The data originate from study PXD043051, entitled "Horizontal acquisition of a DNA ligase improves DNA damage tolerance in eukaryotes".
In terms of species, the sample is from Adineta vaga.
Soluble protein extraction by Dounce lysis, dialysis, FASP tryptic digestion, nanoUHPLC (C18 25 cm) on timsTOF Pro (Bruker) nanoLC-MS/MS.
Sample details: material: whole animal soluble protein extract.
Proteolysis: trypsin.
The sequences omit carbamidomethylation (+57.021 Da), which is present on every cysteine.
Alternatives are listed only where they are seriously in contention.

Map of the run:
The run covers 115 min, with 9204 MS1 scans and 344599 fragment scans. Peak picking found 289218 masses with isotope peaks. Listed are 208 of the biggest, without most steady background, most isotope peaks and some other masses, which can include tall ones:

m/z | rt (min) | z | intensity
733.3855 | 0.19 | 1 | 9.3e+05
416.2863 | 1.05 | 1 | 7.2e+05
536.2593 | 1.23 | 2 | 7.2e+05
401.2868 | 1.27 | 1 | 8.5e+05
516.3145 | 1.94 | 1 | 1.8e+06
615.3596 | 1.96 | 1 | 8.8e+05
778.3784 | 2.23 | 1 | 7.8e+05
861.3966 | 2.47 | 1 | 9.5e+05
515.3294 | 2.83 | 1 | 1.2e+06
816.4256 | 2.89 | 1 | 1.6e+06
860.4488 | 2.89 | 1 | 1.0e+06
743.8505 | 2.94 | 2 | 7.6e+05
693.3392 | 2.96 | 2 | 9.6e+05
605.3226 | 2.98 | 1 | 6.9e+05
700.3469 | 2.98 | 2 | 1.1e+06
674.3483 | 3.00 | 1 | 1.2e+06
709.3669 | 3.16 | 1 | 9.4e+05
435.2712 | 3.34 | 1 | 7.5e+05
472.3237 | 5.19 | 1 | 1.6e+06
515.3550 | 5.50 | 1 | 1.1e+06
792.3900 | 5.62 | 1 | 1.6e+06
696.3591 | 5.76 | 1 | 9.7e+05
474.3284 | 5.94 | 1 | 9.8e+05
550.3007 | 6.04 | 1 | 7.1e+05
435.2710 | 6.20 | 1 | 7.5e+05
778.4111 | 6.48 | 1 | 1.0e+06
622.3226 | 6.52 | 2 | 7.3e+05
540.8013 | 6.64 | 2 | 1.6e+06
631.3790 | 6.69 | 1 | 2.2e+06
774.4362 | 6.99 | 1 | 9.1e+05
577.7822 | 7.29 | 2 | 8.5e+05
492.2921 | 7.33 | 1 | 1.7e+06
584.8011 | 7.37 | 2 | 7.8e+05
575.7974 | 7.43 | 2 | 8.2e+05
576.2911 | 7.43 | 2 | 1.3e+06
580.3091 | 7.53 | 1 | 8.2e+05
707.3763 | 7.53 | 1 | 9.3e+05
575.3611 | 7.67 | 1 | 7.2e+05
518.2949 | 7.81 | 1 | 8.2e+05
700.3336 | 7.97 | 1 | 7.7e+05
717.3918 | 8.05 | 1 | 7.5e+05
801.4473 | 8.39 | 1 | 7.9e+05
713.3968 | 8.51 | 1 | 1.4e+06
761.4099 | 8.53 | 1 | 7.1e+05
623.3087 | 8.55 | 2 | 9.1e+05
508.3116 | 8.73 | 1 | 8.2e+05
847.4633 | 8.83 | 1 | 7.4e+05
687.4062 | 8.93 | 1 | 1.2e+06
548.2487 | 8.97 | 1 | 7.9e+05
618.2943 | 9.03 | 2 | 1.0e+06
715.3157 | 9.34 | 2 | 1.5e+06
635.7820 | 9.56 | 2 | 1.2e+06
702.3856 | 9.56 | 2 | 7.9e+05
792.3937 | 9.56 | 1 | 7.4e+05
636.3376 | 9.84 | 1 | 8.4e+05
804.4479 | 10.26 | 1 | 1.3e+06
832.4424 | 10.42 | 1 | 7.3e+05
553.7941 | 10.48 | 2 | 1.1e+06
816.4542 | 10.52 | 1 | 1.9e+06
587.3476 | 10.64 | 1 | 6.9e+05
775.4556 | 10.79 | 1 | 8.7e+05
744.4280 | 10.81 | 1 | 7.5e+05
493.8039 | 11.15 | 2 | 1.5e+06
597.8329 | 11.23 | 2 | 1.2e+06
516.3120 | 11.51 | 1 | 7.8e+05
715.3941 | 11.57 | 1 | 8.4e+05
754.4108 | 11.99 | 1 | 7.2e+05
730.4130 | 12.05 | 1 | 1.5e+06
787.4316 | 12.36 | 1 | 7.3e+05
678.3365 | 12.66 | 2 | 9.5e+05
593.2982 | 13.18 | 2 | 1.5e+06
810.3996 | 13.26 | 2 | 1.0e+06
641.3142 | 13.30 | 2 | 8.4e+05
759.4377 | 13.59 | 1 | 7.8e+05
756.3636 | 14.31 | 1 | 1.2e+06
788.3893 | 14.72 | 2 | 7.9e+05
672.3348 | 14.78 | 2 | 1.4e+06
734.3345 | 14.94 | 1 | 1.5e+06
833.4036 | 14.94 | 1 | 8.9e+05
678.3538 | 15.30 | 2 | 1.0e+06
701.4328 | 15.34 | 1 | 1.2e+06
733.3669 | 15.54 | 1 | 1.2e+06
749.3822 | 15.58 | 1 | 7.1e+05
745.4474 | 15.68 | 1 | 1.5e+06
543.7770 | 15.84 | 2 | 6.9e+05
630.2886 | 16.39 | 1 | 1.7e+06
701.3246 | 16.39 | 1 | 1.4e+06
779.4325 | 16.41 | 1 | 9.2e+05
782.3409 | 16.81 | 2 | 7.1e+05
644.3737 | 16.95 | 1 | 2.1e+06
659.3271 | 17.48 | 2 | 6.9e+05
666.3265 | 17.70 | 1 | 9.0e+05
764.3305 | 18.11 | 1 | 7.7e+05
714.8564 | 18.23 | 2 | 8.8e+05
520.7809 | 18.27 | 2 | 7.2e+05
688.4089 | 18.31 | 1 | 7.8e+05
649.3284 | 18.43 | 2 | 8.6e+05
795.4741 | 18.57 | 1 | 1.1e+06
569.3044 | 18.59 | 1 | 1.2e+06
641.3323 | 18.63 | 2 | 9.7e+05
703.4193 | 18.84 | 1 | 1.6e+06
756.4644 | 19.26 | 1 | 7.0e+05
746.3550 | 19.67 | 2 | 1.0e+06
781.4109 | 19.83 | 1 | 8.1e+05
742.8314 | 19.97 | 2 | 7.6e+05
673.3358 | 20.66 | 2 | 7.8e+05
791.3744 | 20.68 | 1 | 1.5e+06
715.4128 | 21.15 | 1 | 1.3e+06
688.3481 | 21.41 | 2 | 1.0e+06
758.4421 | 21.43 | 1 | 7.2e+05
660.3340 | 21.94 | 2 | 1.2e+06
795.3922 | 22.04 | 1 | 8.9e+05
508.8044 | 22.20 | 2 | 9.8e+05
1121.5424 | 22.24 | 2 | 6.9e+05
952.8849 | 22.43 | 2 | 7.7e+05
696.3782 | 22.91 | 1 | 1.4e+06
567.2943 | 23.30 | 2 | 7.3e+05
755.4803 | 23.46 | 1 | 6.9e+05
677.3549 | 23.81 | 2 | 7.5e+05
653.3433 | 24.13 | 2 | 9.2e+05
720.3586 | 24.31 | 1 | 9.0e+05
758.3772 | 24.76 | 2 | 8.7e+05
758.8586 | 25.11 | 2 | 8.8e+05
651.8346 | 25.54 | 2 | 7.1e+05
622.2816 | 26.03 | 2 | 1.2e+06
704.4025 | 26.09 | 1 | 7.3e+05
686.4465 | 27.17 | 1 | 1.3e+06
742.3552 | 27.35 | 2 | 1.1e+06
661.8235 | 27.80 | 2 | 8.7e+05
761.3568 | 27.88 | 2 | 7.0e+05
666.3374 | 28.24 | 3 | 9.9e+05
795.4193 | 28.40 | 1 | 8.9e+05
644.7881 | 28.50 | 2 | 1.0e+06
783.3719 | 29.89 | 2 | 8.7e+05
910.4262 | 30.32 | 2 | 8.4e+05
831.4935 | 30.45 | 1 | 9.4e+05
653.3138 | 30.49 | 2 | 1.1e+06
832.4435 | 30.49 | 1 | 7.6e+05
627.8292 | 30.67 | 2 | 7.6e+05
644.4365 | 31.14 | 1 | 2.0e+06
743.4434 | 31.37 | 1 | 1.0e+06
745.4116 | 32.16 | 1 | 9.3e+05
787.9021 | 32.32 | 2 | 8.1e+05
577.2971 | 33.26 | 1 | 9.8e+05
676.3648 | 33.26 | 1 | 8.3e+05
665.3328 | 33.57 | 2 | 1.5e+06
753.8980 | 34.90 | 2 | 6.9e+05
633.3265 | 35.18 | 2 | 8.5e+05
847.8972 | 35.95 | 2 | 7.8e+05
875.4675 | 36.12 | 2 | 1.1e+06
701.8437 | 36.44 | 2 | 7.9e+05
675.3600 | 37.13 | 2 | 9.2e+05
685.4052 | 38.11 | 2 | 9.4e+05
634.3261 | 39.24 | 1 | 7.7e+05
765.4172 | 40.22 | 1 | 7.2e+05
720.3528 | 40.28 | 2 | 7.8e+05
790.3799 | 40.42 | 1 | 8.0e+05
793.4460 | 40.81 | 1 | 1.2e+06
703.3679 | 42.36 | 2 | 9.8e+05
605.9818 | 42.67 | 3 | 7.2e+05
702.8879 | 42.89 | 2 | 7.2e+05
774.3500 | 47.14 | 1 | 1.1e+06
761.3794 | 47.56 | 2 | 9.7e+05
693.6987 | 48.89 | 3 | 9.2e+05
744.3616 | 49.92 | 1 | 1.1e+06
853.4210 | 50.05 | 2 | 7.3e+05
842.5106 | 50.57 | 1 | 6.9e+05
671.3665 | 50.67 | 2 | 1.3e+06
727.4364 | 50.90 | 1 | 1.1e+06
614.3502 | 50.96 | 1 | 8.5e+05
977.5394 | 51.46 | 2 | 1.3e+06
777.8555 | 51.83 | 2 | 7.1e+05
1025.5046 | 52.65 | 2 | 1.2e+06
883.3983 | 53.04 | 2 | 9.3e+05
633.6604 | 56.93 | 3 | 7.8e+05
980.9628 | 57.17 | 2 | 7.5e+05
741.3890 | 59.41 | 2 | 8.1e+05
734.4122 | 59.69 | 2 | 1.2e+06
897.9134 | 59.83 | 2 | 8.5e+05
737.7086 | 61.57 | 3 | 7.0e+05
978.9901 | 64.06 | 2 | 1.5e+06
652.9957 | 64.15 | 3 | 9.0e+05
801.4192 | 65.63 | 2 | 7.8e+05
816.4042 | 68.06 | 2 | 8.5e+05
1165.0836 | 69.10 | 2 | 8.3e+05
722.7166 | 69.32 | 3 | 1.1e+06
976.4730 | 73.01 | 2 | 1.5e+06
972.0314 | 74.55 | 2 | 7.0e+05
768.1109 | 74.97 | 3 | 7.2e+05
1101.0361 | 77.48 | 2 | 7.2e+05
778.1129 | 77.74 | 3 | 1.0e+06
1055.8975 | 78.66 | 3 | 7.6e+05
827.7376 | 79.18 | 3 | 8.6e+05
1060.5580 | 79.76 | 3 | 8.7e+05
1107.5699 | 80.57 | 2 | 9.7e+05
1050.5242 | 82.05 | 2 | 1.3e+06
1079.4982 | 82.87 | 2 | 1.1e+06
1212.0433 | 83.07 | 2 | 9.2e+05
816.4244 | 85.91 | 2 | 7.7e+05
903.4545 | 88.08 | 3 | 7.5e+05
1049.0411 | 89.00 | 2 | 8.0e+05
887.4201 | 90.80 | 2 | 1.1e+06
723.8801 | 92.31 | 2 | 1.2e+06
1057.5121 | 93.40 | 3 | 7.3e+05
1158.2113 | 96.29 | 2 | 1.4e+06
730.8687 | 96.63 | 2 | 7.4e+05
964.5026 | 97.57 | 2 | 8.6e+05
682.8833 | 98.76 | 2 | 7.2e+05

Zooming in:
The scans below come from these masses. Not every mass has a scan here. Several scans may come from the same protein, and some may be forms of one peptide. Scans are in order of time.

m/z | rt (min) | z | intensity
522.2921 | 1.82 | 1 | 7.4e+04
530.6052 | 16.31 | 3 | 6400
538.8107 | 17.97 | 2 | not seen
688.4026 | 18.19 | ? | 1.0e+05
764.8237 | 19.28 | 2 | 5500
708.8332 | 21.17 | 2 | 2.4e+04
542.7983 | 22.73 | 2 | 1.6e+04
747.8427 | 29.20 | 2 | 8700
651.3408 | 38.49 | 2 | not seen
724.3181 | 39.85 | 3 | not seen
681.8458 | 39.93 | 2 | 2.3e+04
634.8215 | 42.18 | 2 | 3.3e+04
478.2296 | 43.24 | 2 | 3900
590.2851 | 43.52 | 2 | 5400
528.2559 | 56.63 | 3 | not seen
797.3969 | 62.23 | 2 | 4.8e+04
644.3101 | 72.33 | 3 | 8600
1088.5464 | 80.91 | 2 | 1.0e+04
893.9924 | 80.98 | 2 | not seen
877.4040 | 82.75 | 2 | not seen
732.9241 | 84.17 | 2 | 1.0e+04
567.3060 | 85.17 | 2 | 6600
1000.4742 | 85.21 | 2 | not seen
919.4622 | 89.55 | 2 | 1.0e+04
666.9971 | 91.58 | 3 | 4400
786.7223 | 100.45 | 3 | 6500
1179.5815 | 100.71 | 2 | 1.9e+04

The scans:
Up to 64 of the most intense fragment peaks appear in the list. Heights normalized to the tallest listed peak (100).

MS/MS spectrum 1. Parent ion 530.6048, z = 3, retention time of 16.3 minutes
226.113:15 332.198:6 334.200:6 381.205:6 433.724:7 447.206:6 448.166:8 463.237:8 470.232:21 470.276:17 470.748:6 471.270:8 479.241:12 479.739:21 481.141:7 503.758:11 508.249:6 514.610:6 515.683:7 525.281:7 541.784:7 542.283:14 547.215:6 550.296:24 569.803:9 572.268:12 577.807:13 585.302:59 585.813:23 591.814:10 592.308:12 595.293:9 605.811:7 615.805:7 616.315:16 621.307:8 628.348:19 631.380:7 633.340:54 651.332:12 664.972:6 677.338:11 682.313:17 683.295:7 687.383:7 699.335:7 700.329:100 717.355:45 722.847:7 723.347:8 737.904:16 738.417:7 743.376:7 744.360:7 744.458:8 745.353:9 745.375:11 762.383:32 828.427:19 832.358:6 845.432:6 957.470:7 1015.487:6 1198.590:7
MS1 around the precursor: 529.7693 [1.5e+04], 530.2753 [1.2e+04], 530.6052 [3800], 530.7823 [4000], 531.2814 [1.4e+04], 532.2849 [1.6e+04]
Identified fragments:
* 332.198 = y3
* 463.237 = y4
* 633.340 = y6
* 762.383 = y7
* 717.355 = y13^2
* 470.276 = b4
* 585.302 = b5
* 700.329 = b6
* 828.427 = b7
* 957.470 = b8
* 479.241 = b8^2
* 616.315 = y6-NH3
* 745.353 = y7-NH3
* 682.313 = b6-H2O
* 683.295 = b6-NH3
* 470.232 = b8-H2O^2
* 621.307 = b11-NH3^2
Possible peptides:
1. RLAEDDKEGLMANK | 0.99

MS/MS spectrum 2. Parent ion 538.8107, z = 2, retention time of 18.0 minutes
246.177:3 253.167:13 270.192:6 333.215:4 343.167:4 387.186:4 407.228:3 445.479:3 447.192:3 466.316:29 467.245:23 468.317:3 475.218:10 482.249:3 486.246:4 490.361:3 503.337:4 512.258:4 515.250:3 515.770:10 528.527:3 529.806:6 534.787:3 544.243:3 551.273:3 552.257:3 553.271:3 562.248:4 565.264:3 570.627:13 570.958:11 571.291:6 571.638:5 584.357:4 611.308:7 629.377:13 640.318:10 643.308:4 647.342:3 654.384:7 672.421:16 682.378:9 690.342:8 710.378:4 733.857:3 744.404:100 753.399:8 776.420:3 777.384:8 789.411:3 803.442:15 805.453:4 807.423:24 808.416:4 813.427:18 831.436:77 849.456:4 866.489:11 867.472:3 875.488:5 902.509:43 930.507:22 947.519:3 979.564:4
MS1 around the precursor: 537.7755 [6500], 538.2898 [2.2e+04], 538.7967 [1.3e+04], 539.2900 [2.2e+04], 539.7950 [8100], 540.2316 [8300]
Identified fragments:
* 246.177 = y2
* 333.215 = y3
* 611.308 = y5
* 710.378 = y6
* 807.423 = y7
* 270.192 = b2
* 466.316 = b4
* 629.377 = b5
* 744.404 = b6
* 831.436 = b7
* 930.507 = b8
* 789.411 = y7-H2O
* 253.167 = b2-NH3
* 813.427 = b7-H2O
* 803.442 = a7
* 902.509 = a8
* 529.806 = prec-H2O^2
* 475.218 = PVYD internal
* 562.248 = PVYDS internal
Possible peptides:
1. LRPVYDSVK | 0.99

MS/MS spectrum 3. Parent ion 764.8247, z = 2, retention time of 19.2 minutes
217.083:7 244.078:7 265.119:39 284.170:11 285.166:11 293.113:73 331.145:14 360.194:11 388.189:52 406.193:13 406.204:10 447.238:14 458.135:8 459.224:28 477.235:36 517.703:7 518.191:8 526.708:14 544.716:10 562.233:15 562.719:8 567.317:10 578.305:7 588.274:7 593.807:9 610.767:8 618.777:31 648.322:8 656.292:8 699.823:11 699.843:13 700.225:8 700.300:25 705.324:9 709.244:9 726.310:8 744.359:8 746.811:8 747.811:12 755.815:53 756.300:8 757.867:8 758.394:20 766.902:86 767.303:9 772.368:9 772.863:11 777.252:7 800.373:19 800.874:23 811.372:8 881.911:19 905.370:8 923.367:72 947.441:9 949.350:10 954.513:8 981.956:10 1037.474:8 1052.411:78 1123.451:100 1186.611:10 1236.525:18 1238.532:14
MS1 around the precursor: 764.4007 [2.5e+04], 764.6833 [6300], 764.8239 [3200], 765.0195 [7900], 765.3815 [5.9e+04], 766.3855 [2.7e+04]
Identified fragments:
* 284.170 = y2
* 447.238 = y3
* 648.322 = y5
* 923.367 = y7
* 1052.411 = y8
* 526.708 = y8^2
* 1123.451 = y9
* 562.233 = y9^2
* 1236.525 = y10
* 618.777 = y10^2
* 700.300 = y11^2
* 293.113 = b2
* 406.193 = b3
* 477.235 = b4
* 905.370 = y7-H2O
* 517.703 = y8-H2O^2
* 518.191 = y8-NH3^2
* 388.189 = b3-H2O
* 459.224 = b4-H2O
* 588.274 = b5-H2O
* 265.119 = a2
* 755.815 = prec-H2O^2
* 756.300 = prec-NH3^2
Possible peptides:
1. EYLAECDNSYHK | 0.99

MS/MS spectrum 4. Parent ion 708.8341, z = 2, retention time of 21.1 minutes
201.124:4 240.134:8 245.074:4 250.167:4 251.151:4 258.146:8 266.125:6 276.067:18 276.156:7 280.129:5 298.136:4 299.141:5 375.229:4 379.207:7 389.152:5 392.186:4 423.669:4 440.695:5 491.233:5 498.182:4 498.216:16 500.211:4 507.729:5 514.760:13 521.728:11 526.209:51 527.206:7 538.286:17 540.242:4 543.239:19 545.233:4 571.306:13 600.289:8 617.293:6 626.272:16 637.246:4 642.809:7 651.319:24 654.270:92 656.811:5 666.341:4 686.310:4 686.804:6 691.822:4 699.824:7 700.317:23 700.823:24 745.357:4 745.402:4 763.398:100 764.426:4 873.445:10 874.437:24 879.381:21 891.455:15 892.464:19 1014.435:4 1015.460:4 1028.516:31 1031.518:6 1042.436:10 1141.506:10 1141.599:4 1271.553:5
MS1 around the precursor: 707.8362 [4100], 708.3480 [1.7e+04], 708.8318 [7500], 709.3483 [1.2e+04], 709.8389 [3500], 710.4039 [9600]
Identified fragments:
* 276.156 = y2
* 375.229 = y3
* 538.286 = y4
* 666.341 = y5
* 763.398 = y6
* 891.455 = y7
* 1028.516 = y8
* 514.760 = y8^2
* 1141.599 = y9
* 571.306 = y9^2
* 651.319 = y10^2
* 276.067 = b2
* 389.152 = b3
* 526.209 = b4
* 654.270 = b5
* 879.381 = b7
* 1042.436 = b8
* 521.728 = b8^2
* 1141.506 = b9
* 258.146 = y2-H2O
* 745.402 = y6-H2O
* 873.445 = y7-H2O
* 874.437 = y7-NH3
* 642.809 = y10-NH3^2
* 637.246 = b5-NH3
* 498.216 = a4
* 626.272 = a5
* 699.824 = prec-H2O^2
* 700.317 = prec-NH3^2
* 251.151 = LH internal
* 266.125 = HQ internal
* 379.207 = LHQ internal
* 491.233 = HQPQ internal
* 617.293 = PQYVE internal
* 700.823 = prec-NH3^2 M+1
Possible peptides:
1. DCLHQPQYVEK | 0.99

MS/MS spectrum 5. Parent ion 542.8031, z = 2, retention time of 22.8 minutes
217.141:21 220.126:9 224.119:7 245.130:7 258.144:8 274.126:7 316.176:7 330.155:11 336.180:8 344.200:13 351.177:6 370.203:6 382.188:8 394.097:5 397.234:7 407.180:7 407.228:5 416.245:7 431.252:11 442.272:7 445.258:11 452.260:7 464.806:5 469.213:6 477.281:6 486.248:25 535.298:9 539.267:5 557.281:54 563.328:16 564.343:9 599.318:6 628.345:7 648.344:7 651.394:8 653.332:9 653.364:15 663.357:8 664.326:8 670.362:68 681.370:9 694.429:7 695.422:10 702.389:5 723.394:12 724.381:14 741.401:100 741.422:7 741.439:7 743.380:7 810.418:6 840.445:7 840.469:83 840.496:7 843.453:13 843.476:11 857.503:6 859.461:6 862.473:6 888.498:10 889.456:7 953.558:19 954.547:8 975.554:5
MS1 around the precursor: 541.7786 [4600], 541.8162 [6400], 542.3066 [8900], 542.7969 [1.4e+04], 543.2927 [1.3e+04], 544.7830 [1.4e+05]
Identified fragments:
* 486.248 = y4
* 557.281 = y5
* 670.362 = y6
* 741.401 = y7
* 840.469 = y8
* 953.558 = y9
* 477.281 = y9^2
* 245.130 = b2
* 344.200 = b3
* 382.188 = y3-NH3
* 469.213 = y4-NH3
* 539.267 = y5-H2O
* 653.332 = y6-NH3
* 723.394 = y7-H2O
* 724.381 = y7-NH3
* 397.234 = b4-H2O
* 217.141 = a2
Possible peptides:
1. MLVALASHSR | 0.99

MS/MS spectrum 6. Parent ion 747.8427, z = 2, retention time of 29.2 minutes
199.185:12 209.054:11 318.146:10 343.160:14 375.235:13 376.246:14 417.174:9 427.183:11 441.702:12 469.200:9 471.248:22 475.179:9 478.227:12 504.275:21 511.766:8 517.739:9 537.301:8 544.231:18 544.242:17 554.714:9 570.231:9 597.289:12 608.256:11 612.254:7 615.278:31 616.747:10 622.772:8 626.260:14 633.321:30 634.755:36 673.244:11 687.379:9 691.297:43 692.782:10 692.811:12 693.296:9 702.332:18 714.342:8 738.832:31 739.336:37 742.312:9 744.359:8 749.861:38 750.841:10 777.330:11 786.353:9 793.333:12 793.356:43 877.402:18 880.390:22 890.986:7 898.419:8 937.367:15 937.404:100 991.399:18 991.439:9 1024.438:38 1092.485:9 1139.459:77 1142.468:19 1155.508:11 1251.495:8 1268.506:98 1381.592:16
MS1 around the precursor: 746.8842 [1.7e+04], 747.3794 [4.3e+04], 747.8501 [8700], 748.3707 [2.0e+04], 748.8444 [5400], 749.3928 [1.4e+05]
Identified fragments:
* 375.235 = y3
* 504.275 = y4
* 633.321 = y5
* 793.356 = y6
* 880.390 = y7
* 937.404 = y8
* 469.200 = y8^2
* 1024.438 = y9
* 1139.459 = y10
* 570.231 = y10^2
* 1268.506 = y11
* 634.755 = y11^2
* 1381.592 = y12
* 691.297 = y12^2
* 471.248 = b4
* 702.332 = b7
* 991.399 = b9
* 1251.495 = y11-NH3
* 597.289 = b6-H2O
* 738.832 = prec-H2O^2
* 739.336 = prec-NH3^2
Possible peptides:
1. IIEDSGSCEESLR | 0.99

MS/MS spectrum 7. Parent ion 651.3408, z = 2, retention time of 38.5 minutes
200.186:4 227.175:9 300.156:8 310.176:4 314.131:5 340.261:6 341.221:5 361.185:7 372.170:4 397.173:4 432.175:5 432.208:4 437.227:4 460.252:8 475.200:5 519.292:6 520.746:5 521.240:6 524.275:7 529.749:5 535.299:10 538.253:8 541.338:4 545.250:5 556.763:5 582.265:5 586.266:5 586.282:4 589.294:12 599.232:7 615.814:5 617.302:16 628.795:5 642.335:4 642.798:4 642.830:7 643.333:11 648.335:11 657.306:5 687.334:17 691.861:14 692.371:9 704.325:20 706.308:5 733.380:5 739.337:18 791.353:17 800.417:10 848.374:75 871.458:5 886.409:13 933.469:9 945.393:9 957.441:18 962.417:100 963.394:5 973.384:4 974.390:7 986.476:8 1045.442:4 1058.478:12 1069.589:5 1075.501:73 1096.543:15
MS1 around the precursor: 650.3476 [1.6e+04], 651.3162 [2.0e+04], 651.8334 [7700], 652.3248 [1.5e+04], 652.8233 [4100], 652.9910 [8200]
Identified fragments:
* 361.185 = y3
* 460.252 = y4
* 589.294 = y5
* 704.325 = y6
* 791.353 = y7
* 848.374 = y8
* 962.417 = y9
* 1075.501 = y10
* 538.253 = y10^2
* 227.175 = b2
* 340.261 = b3
* 945.393 = y9-NH3
* 1058.478 = y10-NH3
* 586.282 = y11-NH3^2
* 642.335 = prec-H2O^2
* 642.830 = prec-NH3^2
* 300.156 = EVA internal
* 341.221 = ILN internal
* 643.333 = prec-NH3^2 M+1
Possible peptides:
1. LILNGSDEVADR | 0.99

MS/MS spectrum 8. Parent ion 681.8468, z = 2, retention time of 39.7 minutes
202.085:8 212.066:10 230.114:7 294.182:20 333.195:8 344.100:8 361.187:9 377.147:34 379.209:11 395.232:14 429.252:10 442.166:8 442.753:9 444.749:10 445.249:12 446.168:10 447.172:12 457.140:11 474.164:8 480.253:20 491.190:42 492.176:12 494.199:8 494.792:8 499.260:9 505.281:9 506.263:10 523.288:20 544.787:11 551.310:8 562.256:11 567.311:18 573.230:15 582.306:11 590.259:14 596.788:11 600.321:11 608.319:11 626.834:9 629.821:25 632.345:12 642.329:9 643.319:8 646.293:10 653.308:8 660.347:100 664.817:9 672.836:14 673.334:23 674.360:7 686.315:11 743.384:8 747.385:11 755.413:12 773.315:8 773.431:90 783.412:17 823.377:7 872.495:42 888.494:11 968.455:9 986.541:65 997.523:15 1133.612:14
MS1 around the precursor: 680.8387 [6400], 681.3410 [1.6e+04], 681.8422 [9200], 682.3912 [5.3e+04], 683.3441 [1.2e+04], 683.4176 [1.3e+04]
Identified fragments:
* 294.182 = y2
* 395.232 = y3
* 523.288 = y4
* 660.347 = y5
* 773.431 = y6
* 872.495 = y7
* 986.541 = y8
* 1133.612 = y9
* 567.311 = y9^2
* 377.147 = b3
* 491.190 = b4
* 590.259 = b5
* 968.455 = b8
* 505.281 = y4-H2O
* 506.263 = y4-NH3
* 642.329 = y5-H2O
* 643.319 = y5-NH3
* 755.413 = y6-H2O
* 212.066 = b2-H2O
* 474.164 = b4-NH3
* 573.230 = b5-NH3
* 686.315 = b6-NH3
* 823.377 = b7-NH3
* 202.085 = a2
* 672.836 = prec-H2O^2
* 673.334 = prec-NH3^2
* 230.114 = QT internal
* 361.187 = FNV internal
* 379.209 = IHQ internal
Possible peptides:
1. NDFNVIHQTFK | 0.99

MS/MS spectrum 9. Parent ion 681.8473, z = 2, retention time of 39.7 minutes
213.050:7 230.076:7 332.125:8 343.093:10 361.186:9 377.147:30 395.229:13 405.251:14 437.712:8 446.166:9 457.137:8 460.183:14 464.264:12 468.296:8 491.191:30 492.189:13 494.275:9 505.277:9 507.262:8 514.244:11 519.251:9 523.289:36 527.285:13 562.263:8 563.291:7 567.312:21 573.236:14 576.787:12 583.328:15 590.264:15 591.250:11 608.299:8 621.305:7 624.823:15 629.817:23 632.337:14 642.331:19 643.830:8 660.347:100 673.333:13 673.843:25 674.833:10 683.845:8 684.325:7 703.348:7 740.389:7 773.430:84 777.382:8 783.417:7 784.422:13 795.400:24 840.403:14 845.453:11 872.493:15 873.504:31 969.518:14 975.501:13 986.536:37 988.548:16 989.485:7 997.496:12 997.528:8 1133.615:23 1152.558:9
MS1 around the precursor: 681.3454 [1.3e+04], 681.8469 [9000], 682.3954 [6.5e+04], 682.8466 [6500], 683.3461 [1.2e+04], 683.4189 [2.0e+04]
The same precursor as scan 8 and at about the same time. Shared peaks include that scan's y3, y4, y5, y6, y7, y8, y9 and y9^2.
Identified fragments:
* 395.229 = y3
* 523.289 = y4
* 660.347 = y5
* 773.430 = y6
* 872.493 = y7
* 986.536 = y8
* 1133.615 = y9
* 567.312 = y9^2
* 624.823 = y10^2
* 230.076 = b2
* 377.147 = b3
* 491.191 = b4
* 590.264 = b5
* 703.348 = b6
* 840.403 = b7
* 505.277 = y4-H2O
* 642.331 = y5-H2O
* 969.518 = y8-NH3
* 213.050 = b2-NH3
* 573.236 = b5-NH3
* 562.263 = a5
* 673.333 = prec-NH3^2
* 361.186 = FNV internal
* 464.264 = NVIH internal
* 514.244 = HQTF internal
Possible peptides:
1. NDFNVIHQTFK | 0.99

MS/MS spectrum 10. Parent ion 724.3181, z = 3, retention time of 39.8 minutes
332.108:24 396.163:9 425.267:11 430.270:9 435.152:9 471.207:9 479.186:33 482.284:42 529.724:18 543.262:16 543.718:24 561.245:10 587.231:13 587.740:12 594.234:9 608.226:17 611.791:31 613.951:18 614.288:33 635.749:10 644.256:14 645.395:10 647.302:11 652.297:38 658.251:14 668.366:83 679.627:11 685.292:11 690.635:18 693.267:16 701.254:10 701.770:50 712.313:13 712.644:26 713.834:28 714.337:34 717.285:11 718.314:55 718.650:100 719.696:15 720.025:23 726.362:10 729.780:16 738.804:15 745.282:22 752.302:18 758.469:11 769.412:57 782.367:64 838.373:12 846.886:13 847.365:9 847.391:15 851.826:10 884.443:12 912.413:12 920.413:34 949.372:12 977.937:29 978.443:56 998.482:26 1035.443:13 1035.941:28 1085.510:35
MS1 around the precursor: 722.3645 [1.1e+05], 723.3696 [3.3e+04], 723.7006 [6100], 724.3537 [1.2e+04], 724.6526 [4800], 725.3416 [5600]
Identified fragments:
* 425.267 = y3
* 482.284 = y4
* 668.366 = y5
* 769.412 = y6
* 884.443 = y7
* 998.482 = y8
* 1085.510 = y9
* 543.262 = y9^2
* 611.791 = y10^2
* 713.834 = y12^2
* 782.367 = y13^2
* 846.886 = y14^2
* 920.413 = y15^2
* 613.951 = y15^3
* 977.937 = y16^2
* 652.297 = y16^3
* 1035.443 = y17^2
* 690.635 = y17^3
* 332.108 = b3
* 608.226 = b5
* 745.282 = b6
* 949.372 = b8
* 543.718 = b9^2
* 587.231 = b10^2
* 644.256 = b11^2
* 701.770 = b12^2
* 752.302 = b13^2
* 838.373 = y14-NH3^2
* 635.749 = b11-NH3^2
* 717.285 = a6
* 718.314 = prec-H2O^3
* 718.650 = prec-NH3^3
* 614.288 = y15^3 M+1
* 714.337 = y12^2 M+1
* 847.391 = y14^2 M+1
* 978.443 = y16^2 M+1
* 1035.941 = y17^2 M+1
Possible peptides:
1. TDDFEHGFHSNDTWGHIR | 0.99

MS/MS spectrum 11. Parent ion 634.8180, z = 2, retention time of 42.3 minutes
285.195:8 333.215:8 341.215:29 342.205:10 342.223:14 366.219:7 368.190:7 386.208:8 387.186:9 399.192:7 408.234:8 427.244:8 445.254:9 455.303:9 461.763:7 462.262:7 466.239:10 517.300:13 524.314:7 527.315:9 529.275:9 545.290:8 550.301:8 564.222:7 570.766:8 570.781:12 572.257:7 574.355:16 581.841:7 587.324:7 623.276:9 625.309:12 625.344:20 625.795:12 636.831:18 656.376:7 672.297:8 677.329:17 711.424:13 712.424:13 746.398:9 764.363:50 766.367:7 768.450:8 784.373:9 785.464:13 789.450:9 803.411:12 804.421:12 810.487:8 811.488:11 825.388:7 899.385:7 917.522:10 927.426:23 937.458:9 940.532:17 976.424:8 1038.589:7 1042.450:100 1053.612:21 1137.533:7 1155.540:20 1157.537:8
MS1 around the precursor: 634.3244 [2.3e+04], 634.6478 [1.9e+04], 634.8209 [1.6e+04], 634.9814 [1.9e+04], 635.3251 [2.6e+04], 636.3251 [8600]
Identified fragments:
* 517.300 = y4
* 677.329 = y5
* 764.363 = y6
* 927.426 = y7
* 1042.450 = y8
* 1155.540 = y9
* 342.205 = b3
* 386.208 = y3-H2O
* 387.186 = y3-NH3
* 1137.533 = y9-H2O
Possible peptides:
1. ILDYSCLQEK | 0.95

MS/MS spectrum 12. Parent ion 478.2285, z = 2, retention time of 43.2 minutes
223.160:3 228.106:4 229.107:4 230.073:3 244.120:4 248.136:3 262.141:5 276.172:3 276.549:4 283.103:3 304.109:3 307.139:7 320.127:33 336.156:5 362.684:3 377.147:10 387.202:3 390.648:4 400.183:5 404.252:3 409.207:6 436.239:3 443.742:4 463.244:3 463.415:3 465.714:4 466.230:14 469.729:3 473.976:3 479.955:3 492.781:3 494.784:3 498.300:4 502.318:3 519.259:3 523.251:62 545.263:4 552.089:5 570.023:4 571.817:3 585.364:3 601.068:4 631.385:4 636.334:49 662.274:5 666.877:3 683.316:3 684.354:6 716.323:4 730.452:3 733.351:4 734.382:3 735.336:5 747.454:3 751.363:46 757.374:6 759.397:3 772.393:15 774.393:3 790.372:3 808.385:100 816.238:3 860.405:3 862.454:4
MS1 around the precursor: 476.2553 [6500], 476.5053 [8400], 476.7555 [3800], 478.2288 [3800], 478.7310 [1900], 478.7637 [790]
Identified fragments:
* 262.141 = y2
* 409.207 = y3
* 466.230 = y4
* 523.251 = y5
* 636.334 = y6
* 751.363 = y7
* 808.385 = y8
* 320.127 = b3
* 733.351 = y7-H2O
* 790.372 = y8-H2O
* 377.147 = GGFD internal
Possible peptides:
1. FGDLGGFDK | 0.99

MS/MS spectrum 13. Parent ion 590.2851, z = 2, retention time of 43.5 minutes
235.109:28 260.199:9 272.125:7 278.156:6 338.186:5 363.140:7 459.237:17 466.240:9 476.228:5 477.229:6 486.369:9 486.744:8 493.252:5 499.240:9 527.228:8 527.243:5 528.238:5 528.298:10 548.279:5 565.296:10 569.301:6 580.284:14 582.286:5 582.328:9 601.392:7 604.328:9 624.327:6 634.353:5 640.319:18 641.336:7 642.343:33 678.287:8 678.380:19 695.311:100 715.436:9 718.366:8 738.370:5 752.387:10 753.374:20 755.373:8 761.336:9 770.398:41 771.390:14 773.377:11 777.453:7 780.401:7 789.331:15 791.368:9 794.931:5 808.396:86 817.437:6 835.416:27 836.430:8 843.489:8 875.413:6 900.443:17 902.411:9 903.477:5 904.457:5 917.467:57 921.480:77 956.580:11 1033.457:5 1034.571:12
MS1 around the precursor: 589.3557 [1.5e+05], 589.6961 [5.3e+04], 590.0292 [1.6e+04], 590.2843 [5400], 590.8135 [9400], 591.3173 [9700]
Identified fragments:
* 278.156 = y2
* 528.298 = y4
* 642.343 = y5
* 770.398 = y6
* 917.467 = y7
* 459.237 = y7^2
* 789.331 = b6
* 902.411 = b7
* 1033.457 = b8
* 753.374 = y6-NH3
* 900.443 = y7-NH3
* 235.109 = a2
* 761.336 = a6
* 493.252 = QNHL internal
Possible peptides:
1. DFFQNHLMK | 0.99

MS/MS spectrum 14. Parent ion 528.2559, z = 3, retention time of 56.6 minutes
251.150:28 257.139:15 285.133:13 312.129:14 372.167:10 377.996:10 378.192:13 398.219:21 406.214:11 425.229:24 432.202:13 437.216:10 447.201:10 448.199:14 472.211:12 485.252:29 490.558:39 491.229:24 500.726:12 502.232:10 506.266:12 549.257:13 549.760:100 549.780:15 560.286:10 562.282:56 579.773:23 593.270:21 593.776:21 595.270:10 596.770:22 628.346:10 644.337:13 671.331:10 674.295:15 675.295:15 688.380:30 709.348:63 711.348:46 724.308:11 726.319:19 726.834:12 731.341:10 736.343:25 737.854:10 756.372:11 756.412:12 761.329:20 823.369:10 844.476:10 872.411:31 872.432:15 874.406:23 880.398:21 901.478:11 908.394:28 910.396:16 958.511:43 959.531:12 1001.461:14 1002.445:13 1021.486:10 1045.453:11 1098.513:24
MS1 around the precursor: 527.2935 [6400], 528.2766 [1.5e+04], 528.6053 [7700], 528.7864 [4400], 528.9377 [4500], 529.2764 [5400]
Identified fragments:
* 425.229 = y3
* 562.282 = y4
* 709.348 = y5
* 872.411 = y6
* 1001.461 = y7
* 1098.513 = y8
* 549.760 = y8^2
* 593.270 = y9^2
* 490.558 = y11^3
* 251.150 = b2
* 398.219 = b3
* 485.252 = b4
* 711.348 = b6
* 874.406 = b7
* 1021.486 = b8
* 579.773 = b9^2
* 726.319 = y11-H2O^2
* 726.834 = y11-NH3^2
* 502.232 = b8-H2O^2
* 257.139 = HF-CO internal
* 285.133 = HF internal
* 372.167 = HFS internal
* 432.202 = FHF internal
* 448.199 = YFH internal
* 595.270 = YFHF internal
* 674.295 = PEYFH internal
* 593.776 = y9^2 M+1
Possible peptides:
1. IHFSPEYFHFMK | 0.99

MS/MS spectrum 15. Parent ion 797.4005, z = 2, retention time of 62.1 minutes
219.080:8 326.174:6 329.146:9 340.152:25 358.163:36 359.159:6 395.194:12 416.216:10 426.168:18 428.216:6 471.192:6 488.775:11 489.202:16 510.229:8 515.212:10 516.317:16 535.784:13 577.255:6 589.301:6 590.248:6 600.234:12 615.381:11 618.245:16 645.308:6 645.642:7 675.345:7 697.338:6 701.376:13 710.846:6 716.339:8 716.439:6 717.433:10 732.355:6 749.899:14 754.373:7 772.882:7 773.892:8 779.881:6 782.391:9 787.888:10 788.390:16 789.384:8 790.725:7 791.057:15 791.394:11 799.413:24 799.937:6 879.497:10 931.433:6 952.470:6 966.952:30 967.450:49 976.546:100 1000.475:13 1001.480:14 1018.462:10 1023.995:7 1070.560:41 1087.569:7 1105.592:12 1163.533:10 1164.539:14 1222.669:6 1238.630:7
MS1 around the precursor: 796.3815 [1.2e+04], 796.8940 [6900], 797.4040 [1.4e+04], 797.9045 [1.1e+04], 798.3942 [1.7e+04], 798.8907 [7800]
Identified fragments:
* 516.317 = y5
* 615.381 = y6
* 716.439 = y7
* 879.497 = y8
* 976.546 = y9
* 488.775 = y9^2
* 1105.592 = y10
* 358.163 = b3
* 489.202 = b4
* 618.245 = b5
* 1087.569 = y10-H2O
* 340.152 = b3-H2O
* 471.192 = b4-H2O
* 600.234 = b5-H2O
* 590.248 = a5
* 788.390 = prec-H2O^2
* 589.301 = PYTVQ internal
Possible peptides:
1. ELDMEPYTVQGLAK | 0.99

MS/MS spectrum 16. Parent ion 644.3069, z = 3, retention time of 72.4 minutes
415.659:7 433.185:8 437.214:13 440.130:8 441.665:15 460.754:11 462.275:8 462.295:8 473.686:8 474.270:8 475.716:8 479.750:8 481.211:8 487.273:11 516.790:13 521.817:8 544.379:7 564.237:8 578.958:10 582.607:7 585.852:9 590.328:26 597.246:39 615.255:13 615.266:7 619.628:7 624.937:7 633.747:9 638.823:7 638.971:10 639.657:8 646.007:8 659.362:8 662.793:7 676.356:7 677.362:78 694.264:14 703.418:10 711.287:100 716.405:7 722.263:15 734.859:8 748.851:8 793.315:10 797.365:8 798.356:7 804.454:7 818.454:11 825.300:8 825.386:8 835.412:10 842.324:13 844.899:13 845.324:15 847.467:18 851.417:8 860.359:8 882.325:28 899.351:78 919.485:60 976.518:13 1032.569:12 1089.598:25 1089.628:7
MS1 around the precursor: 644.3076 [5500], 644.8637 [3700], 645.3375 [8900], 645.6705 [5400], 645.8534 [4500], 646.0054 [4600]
Identified fragments:
* 437.214 = y3
* 597.246 = y4
* 711.287 = y5
* 842.324 = y6
* 899.351 = y7
* 564.237 = y9^2
* 844.899 = y14^2
* 590.328 = b5
* 703.418 = b6
* 804.454 = b7
* 919.485 = b8
* 1032.569 = b9
* 516.790 = b9^2
* 1089.598 = b10
* 694.264 = y5-NH3
* 825.300 = y6-NH3
* 882.325 = y7-NH3
* 441.665 = y7-NH3^2
* 662.793 = y11-NH3^2
* 677.362 = PHLLTD internal
Possible peptides:
1. LEPHLLTDLGMNCFDR | 0.99

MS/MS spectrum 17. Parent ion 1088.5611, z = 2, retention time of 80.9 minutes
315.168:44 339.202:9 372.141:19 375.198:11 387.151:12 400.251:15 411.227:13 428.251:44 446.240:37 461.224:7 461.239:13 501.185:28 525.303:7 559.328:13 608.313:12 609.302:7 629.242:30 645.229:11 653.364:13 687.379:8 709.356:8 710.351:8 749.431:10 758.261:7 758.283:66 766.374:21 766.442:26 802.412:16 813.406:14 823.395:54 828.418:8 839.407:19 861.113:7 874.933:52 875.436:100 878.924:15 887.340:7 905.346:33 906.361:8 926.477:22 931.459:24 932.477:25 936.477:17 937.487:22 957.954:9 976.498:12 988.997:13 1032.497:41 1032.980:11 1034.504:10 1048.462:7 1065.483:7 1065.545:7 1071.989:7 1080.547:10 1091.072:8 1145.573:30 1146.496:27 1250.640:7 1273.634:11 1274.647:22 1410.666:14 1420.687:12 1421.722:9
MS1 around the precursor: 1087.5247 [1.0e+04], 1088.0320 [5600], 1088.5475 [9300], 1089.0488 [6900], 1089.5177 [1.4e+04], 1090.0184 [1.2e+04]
Identified fragments:
* 461.239 = y4
* 608.313 = y5
* 709.356 = y6
* 766.374 = y7
* 823.395 = y8
* 936.477 = y9
* 1250.640 = y12
* 1410.666 = y13
* 874.933 = y16^2
* 315.168 = b3
* 428.251 = b4
* 525.303 = b5
* 653.364 = b6
* 766.442 = b7
* 926.477 = b8
* 411.227 = b4-NH3
* 749.431 = b7-NH3
* 339.202 = LPQ internal
* 875.436 = y16^2 M+1
Possible peptides:
1. SLNLPQICSQVLGGTFADQK | 0.99

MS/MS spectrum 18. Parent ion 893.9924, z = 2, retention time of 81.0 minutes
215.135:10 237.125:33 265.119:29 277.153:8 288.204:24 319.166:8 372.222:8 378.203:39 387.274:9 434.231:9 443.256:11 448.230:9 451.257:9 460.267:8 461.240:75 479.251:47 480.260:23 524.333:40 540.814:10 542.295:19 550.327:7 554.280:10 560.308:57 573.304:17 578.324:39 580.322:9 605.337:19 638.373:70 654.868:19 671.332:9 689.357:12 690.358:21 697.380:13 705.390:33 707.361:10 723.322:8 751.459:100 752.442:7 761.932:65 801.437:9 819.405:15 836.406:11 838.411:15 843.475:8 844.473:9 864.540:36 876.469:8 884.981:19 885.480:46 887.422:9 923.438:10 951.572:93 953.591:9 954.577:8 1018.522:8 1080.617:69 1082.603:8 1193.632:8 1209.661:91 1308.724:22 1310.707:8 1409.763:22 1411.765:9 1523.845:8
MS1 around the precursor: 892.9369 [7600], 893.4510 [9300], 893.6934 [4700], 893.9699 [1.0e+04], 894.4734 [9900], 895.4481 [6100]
Identified fragments:
* 288.204 = y2
* 387.274 = y3
* 524.333 = y4
* 638.373 = y5
* 751.459 = y6
* 864.540 = y7
* 951.572 = y8
* 1080.617 = y9
* 540.814 = y9^2
* 1209.661 = y10
* 605.337 = y10^2
* 1308.724 = y11
* 654.868 = y11^2
* 1409.763 = y12
* 705.390 = y12^2
* 761.932 = y13^2
* 843.475 = y14^2
* 265.119 = b2
* 378.203 = b3
* 479.251 = b4
* 578.324 = b5
* 707.361 = b6
* 836.406 = b7
* 923.438 = b8
* 461.240 = b4-H2O
* 560.308 = b5-H2O
* 689.357 = b6-H2O
* 1018.522 = b9-H2O
* 237.125 = a2
* 451.257 = a4
* 550.327 = a5
* 884.981 = prec-H2O^2
* 885.480 = prec-NH3^2
* 277.153 = YL internal
Possible peptides:
1. TYLTVEESILNHVLR | 0.99

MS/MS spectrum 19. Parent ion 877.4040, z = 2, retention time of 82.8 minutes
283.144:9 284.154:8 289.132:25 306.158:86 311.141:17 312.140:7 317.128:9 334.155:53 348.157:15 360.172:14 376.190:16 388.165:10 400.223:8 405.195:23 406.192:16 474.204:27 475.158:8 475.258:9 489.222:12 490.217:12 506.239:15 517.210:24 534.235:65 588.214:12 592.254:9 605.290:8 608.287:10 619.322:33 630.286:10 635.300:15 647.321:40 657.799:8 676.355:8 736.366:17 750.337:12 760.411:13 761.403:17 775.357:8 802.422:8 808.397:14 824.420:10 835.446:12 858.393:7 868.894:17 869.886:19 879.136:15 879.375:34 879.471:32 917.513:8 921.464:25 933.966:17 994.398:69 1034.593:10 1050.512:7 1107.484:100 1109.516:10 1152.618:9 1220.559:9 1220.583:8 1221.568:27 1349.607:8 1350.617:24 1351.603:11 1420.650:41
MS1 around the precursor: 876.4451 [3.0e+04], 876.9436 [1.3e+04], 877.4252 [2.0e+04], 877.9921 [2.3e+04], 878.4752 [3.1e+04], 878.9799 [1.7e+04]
Identified fragments:
* 635.300 = y5
* 750.337 = y6
* 879.375 = y7
* 994.398 = y8
* 1107.484 = y9
* 1220.559 = y10
* 1349.607 = y11
* 1420.650 = y12
* 334.155 = b2
* 405.195 = b3
* 534.235 = b4
* 647.321 = b5
* 760.411 = b6
* 775.357 = y13-H2O^2
* 306.158 = a2
* 506.239 = a4
* 619.322 = a5
* 868.894 = prec-NH3^2
* 348.157 = FAE internal
Possible peptides:
1. WFAEIIDEDDFEPK | 0.99

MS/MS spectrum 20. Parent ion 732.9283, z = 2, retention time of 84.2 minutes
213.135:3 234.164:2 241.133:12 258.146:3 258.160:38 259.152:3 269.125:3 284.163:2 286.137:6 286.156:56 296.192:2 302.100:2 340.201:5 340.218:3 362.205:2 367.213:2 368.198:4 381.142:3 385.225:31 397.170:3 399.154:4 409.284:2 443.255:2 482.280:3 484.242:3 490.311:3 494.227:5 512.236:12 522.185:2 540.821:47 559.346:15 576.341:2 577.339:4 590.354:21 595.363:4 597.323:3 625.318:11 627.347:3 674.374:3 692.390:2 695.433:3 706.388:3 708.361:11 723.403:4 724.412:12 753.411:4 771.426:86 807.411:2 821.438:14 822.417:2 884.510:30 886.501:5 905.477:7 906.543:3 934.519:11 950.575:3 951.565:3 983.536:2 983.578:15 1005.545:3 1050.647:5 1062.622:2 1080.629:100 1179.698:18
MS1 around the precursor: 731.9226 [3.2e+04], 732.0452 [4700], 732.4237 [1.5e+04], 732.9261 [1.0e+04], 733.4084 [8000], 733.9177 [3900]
Identified fragments:
* 559.346 = y5
* 674.374 = y6
* 771.426 = y7
* 884.510 = y8
* 983.578 = y9
* 1080.629 = y10
* 540.821 = y10^2
* 1179.698 = y11
* 590.354 = y11^2
* 286.156 = b2
* 385.225 = b3
* 482.280 = b4
* 753.411 = y7-H2O
* 1062.622 = y10-H2O
* 367.213 = b3-H2O
* 258.160 = a2
* 724.412 = prec-NH3^2
* 302.100 = DGE internal
* 399.154 = PDGE internal
* 409.284 = VPVL internal
* 512.236 = PDGEL internal
* 625.318 = PDGELI internal
Possible peptides:
1. WVVPVLPDGELIK | 0.99

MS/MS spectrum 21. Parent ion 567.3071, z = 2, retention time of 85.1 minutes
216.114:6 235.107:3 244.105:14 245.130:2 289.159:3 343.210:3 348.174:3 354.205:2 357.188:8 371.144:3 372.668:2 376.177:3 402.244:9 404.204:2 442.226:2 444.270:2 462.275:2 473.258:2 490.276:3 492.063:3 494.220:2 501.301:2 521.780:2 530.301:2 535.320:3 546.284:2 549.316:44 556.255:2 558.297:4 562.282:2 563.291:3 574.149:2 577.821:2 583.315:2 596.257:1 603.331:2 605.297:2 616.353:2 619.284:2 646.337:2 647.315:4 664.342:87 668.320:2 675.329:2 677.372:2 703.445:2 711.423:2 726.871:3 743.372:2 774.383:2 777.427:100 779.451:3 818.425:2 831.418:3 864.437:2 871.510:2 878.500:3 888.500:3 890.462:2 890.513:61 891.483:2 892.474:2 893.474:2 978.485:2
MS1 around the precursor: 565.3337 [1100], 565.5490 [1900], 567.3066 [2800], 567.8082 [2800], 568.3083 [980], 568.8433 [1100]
Identified fragments:
* 289.159 = y2
* 402.244 = y3
* 549.316 = y4
* 664.342 = y5
* 777.427 = y6
* 890.513 = y7
* 244.105 = b2
* 357.188 = b3
* 646.337 = y5-H2O
* 647.315 = y5-NH3
* 216.114 = a2
* 558.297 = prec-H2O^2
Possible peptides:
1. GWLIDFINR | 0.99

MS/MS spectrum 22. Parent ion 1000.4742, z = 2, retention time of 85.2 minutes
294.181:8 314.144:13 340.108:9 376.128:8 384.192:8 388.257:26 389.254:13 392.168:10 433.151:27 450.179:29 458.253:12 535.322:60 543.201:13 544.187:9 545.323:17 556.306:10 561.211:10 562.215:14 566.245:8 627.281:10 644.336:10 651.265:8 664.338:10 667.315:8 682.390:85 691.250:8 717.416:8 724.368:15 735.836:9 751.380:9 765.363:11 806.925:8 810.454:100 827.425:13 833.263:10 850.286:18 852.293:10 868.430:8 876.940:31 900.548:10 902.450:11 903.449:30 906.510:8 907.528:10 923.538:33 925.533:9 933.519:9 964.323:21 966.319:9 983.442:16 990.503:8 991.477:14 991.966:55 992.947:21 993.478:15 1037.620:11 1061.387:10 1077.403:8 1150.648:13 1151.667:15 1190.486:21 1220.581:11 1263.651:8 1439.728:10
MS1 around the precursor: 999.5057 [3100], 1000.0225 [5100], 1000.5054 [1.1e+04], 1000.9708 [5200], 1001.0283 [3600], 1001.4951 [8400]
Identified fragments:
* 388.257 = y3
* 535.322 = y4
* 682.390 = y5
* 810.454 = y6
* 923.538 = y7
* 1150.648 = y9
* 1439.728 = y11
* 876.940 = y14^2
* 376.128 = b3
* 433.151 = b4
* 561.211 = b5
* 850.286 = b7
* 964.323 = b8
* 1077.403 = b9
* 1190.486 = b10
* 906.510 = y7-NH3
* 868.430 = y14-NH3^2
* 543.201 = b5-H2O
* 544.187 = b5-NH3
* 833.263 = b7-NH3
* 991.477 = prec-H2O^2
* 991.966 = prec-NH3^2
* 314.144 = QGQ internal
Possible peptides:
1. CSQGQCENLIQFFLQK | 0.99

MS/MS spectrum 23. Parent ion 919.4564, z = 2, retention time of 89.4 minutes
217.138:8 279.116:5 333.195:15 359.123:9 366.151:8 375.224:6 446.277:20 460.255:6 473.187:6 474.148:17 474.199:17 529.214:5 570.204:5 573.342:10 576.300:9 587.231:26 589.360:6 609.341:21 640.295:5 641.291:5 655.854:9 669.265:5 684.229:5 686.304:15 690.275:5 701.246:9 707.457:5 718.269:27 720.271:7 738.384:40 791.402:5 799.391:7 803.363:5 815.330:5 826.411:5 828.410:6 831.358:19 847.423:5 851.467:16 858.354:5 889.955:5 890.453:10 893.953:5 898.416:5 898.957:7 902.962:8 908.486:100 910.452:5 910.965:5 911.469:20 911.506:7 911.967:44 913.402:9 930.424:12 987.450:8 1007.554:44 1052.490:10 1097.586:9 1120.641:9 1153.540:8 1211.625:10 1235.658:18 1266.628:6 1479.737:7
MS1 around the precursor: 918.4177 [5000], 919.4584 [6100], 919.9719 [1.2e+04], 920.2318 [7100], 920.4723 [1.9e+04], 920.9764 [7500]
Identified fragments:
* 333.195 = y2
* 446.277 = y3
* 609.341 = y4
* 738.384 = y5
* 851.467 = y6
* 908.486 = y7
* 1007.554 = y8
* 1120.641 = y9
* 1235.658 = y10
* 1479.737 = y12
* 474.199 = b4
* 718.269 = b6
* 831.358 = b7
* 930.424 = b8
* 987.450 = b9
* 701.246 = b6-NH3
* 913.402 = b8-NH3
* 217.138 = a2
* 690.275 = a6
* 803.363 = a7
* 910.452 = prec-H2O^2
* 359.123 = NDE internal
* 473.187 = DEDL internal
* 474.148 = NDED internal
Possible peptides:
1. LMNDEDLVGIEYLWK | 0.99
Looks chimeric with: MFSYVNDEFYGLLIK [z=2] - b2 279.116, b3 366.151, b4 529.214, y9 1097.586, y10 1211.625

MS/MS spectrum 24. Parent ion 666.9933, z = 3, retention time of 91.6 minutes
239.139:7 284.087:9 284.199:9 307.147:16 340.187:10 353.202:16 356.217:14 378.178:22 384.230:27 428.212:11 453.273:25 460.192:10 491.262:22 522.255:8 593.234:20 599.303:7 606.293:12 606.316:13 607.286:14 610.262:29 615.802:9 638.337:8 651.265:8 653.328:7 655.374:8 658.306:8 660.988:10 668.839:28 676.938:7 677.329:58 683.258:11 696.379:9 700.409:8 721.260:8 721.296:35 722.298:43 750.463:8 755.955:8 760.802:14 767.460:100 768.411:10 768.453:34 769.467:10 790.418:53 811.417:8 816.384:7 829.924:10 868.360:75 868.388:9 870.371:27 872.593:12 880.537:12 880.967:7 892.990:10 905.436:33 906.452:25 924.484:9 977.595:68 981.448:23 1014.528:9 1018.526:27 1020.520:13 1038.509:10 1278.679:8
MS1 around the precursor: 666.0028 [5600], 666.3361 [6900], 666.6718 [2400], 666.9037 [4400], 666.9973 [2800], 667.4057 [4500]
Identified fragments:
* 307.147 = y2
* 378.178 = y3
* 491.262 = y4
* 606.293 = y5
* 677.329 = y6
* 790.418 = y7
* 905.436 = y8
* 1018.526 = y9
* 1278.679 = y11
* 593.234 = b4
* 721.296 = b5
* 868.360 = b6
* 981.448 = b7
* 660.988 = prec-H2O^3
Possible peptides:
1. HEYYQFLIDIADLACK | 0.99

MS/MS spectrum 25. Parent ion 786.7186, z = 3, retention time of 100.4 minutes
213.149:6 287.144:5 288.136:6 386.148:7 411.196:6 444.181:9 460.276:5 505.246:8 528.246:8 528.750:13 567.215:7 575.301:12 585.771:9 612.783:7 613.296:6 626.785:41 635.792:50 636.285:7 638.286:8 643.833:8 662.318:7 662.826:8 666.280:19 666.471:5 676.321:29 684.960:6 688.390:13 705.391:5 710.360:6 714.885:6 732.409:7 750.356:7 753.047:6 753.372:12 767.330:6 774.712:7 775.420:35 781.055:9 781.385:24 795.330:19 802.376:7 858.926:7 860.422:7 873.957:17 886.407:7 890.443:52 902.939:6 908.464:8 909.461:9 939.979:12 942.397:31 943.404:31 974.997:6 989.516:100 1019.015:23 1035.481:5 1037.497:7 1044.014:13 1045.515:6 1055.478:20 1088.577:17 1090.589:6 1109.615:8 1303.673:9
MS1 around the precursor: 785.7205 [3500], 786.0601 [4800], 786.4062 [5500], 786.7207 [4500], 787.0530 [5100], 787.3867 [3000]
Identified fragments:
* 460.276 = y4
* 575.301 = y5
* 688.390 = y6
* 775.420 = y7
* 890.443 = y8
* 989.516 = y9
* 1088.577 = y10
* 1303.673 = y12
* 567.215 = b5
* 666.280 = b6
* 795.330 = b7
* 942.397 = b8
* 1055.478 = b9
* 528.246 = b9^2
* 635.792 = b11^2
* 643.833 = y12-NH3^2
* 626.785 = b11-H2O^2
* 676.321 = b12-H2O^2
* 638.286 = a6
* 767.330 = a7
* 781.055 = prec-NH3^3
* 781.385 = prec-NH3^3 M+1
* 943.404 = b8 M+1
Possible peptides:
1. DQHDAVEFLNTVVDSIDEALK | 0.99

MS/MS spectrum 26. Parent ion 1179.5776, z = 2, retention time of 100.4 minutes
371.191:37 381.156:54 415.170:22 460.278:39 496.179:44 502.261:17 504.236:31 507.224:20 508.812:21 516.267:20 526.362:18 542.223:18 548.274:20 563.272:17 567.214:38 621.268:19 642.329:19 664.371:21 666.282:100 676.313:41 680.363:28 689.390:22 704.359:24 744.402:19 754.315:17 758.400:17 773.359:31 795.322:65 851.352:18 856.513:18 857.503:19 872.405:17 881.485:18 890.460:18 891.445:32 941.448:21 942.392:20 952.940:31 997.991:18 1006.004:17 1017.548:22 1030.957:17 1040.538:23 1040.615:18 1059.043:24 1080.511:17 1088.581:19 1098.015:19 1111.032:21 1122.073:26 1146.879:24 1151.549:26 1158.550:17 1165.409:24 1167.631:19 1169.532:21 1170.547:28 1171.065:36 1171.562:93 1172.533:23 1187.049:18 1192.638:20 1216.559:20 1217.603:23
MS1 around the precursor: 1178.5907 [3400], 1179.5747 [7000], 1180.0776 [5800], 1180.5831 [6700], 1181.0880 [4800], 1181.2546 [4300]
The same neutral mass as scan 25, in a different charge state and at about the same time. The peaks in common include that scan's b5, b6, b7, b8, y4, y8 and y10.
Identified fragments:
* 460.278 = y4
* 890.460 = y8
* 1088.581 = y10
* 1122.073 = y20^2
* 381.156 = b3
* 496.179 = b4
* 567.214 = b5
* 666.282 = b6
* 795.322 = b7
* 942.392 = b8
* 1169.532 = b10
* 758.400 = y7-NH3
* 676.313 = b12-H2O^2
* 1098.015 = b20-NH3^2
* 1171.065 = prec-NH3^2
* 1171.562 = prec-NH3^2 M+1
Possible peptides:
1. DQHDAVEFLNTVVDSIDEALK | 0.99

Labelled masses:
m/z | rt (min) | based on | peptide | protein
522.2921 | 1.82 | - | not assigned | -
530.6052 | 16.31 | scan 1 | RLAEDDKEGLMANK | ubiquitinyl hydrolase 1 (A0A815K6B8)
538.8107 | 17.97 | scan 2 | LRPVYDSVK | ubiquitinyl hydrolase 1 (A0A815K6B8)
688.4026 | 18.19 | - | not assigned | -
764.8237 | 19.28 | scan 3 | EYLAECDNSYHK | ubiquitinyl hydrolase 1 (A0A815K6B8)
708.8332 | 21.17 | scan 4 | DCLHQPQYVEK | ubiquitinyl hydrolase 1 (A0A815K6B8)
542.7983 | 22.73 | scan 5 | MLVALASHSR | ubiquitinyl hydrolase 1 (A0A815K6B8)
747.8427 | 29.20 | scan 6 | IIEDSGSCEESLR | ubiquitinyl hydrolase 1 (A0A815K6B8) (or a close relative)
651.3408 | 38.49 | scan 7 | LILNGSDEVADR | ubiquitinyl hydrolase 1 (A0A815K6B8)
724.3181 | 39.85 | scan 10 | TDDFEHGFHSNDTWGHIR | ubiquitinyl hydrolase 1 (A0A815K6B8)
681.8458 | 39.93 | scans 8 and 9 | NDFNVIHQTFK | ubiquitinyl hydrolase 1 (A0A815K6B8)
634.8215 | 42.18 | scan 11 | ILDYSCLQEK | ubiquitinyl hydrolase 1 (A0A815K6B8)
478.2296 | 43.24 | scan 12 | FGDLGGFDK | ubiquitinyl hydrolase 1 (A0A815K6B8)
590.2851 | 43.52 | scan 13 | DFFQNHLMK | ubiquitinyl hydrolase 1 (A0A815K6B8)
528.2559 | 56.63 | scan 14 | IHFSPEYFHFMK | ubiquitinyl hydrolase 1 (A0A815K6B8)
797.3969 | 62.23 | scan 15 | ELDMEPYTVQGLAK | ubiquitinyl hydrolase 1 (A0A815K6B8)
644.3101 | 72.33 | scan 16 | LEPHLLTDLGMNCFDR | a variant or close relative of ubiquitinyl hydrolase 1 (A0A815K6B8)
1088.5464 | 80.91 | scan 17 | SLNLPQICSQVLGGTFADQK | ubiquitinyl hydrolase 1 (A0A815K6B8)
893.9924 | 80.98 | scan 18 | TYLTVEESILNHVLR | ubiquitinyl hydrolase 1 (A0A815K6B8)
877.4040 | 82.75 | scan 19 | WFAEIIDEDDFEPK | ubiquitinyl hydrolase 1 (A0A815K6B8)
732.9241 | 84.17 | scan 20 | WVVPVLPDGELIK | ubiquitinyl hydrolase 1 (A0A815K6B8)
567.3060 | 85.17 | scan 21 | GWLIDFINR | ubiquitinyl hydrolase 1 (A0A815K6B8)
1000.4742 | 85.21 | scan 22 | CSQGQCENLIQFFLQK | a variant or close relative of ubiquitinyl hydrolase 1 (A0A815K6B8)
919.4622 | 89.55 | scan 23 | LMNDEDLVGIEYLWK | ubiquitinyl hydrolase 1 (A0A815K6B8)
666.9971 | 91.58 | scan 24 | HEYYQFLIDIADLACK | ubiquitinyl hydrolase 1 (A0A815K6B8)
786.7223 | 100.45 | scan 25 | DQHDAVEFLNTVVDSIDEALK | ubiquitinyl hydrolase 1 (A0A815K6B8)
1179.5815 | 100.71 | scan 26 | DQHDAVEFLNTVVDSIDEALK | ubiquitinyl hydrolase 1 (A0A815K6B8)

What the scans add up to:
- Scans 1, 2, 3, 4, 5, 6, 7, 8, 9, 10, 11, 12, 13, 14, 15, 16, 17, 18, 19, 20, 21, 22, 23, 24, 25 and 26: 24 peptides of ubiquitinyl hydrolase 1 (EDS130_LOCUS35255, A0A815K6B8, Adineta ricciae) or of its close relatives.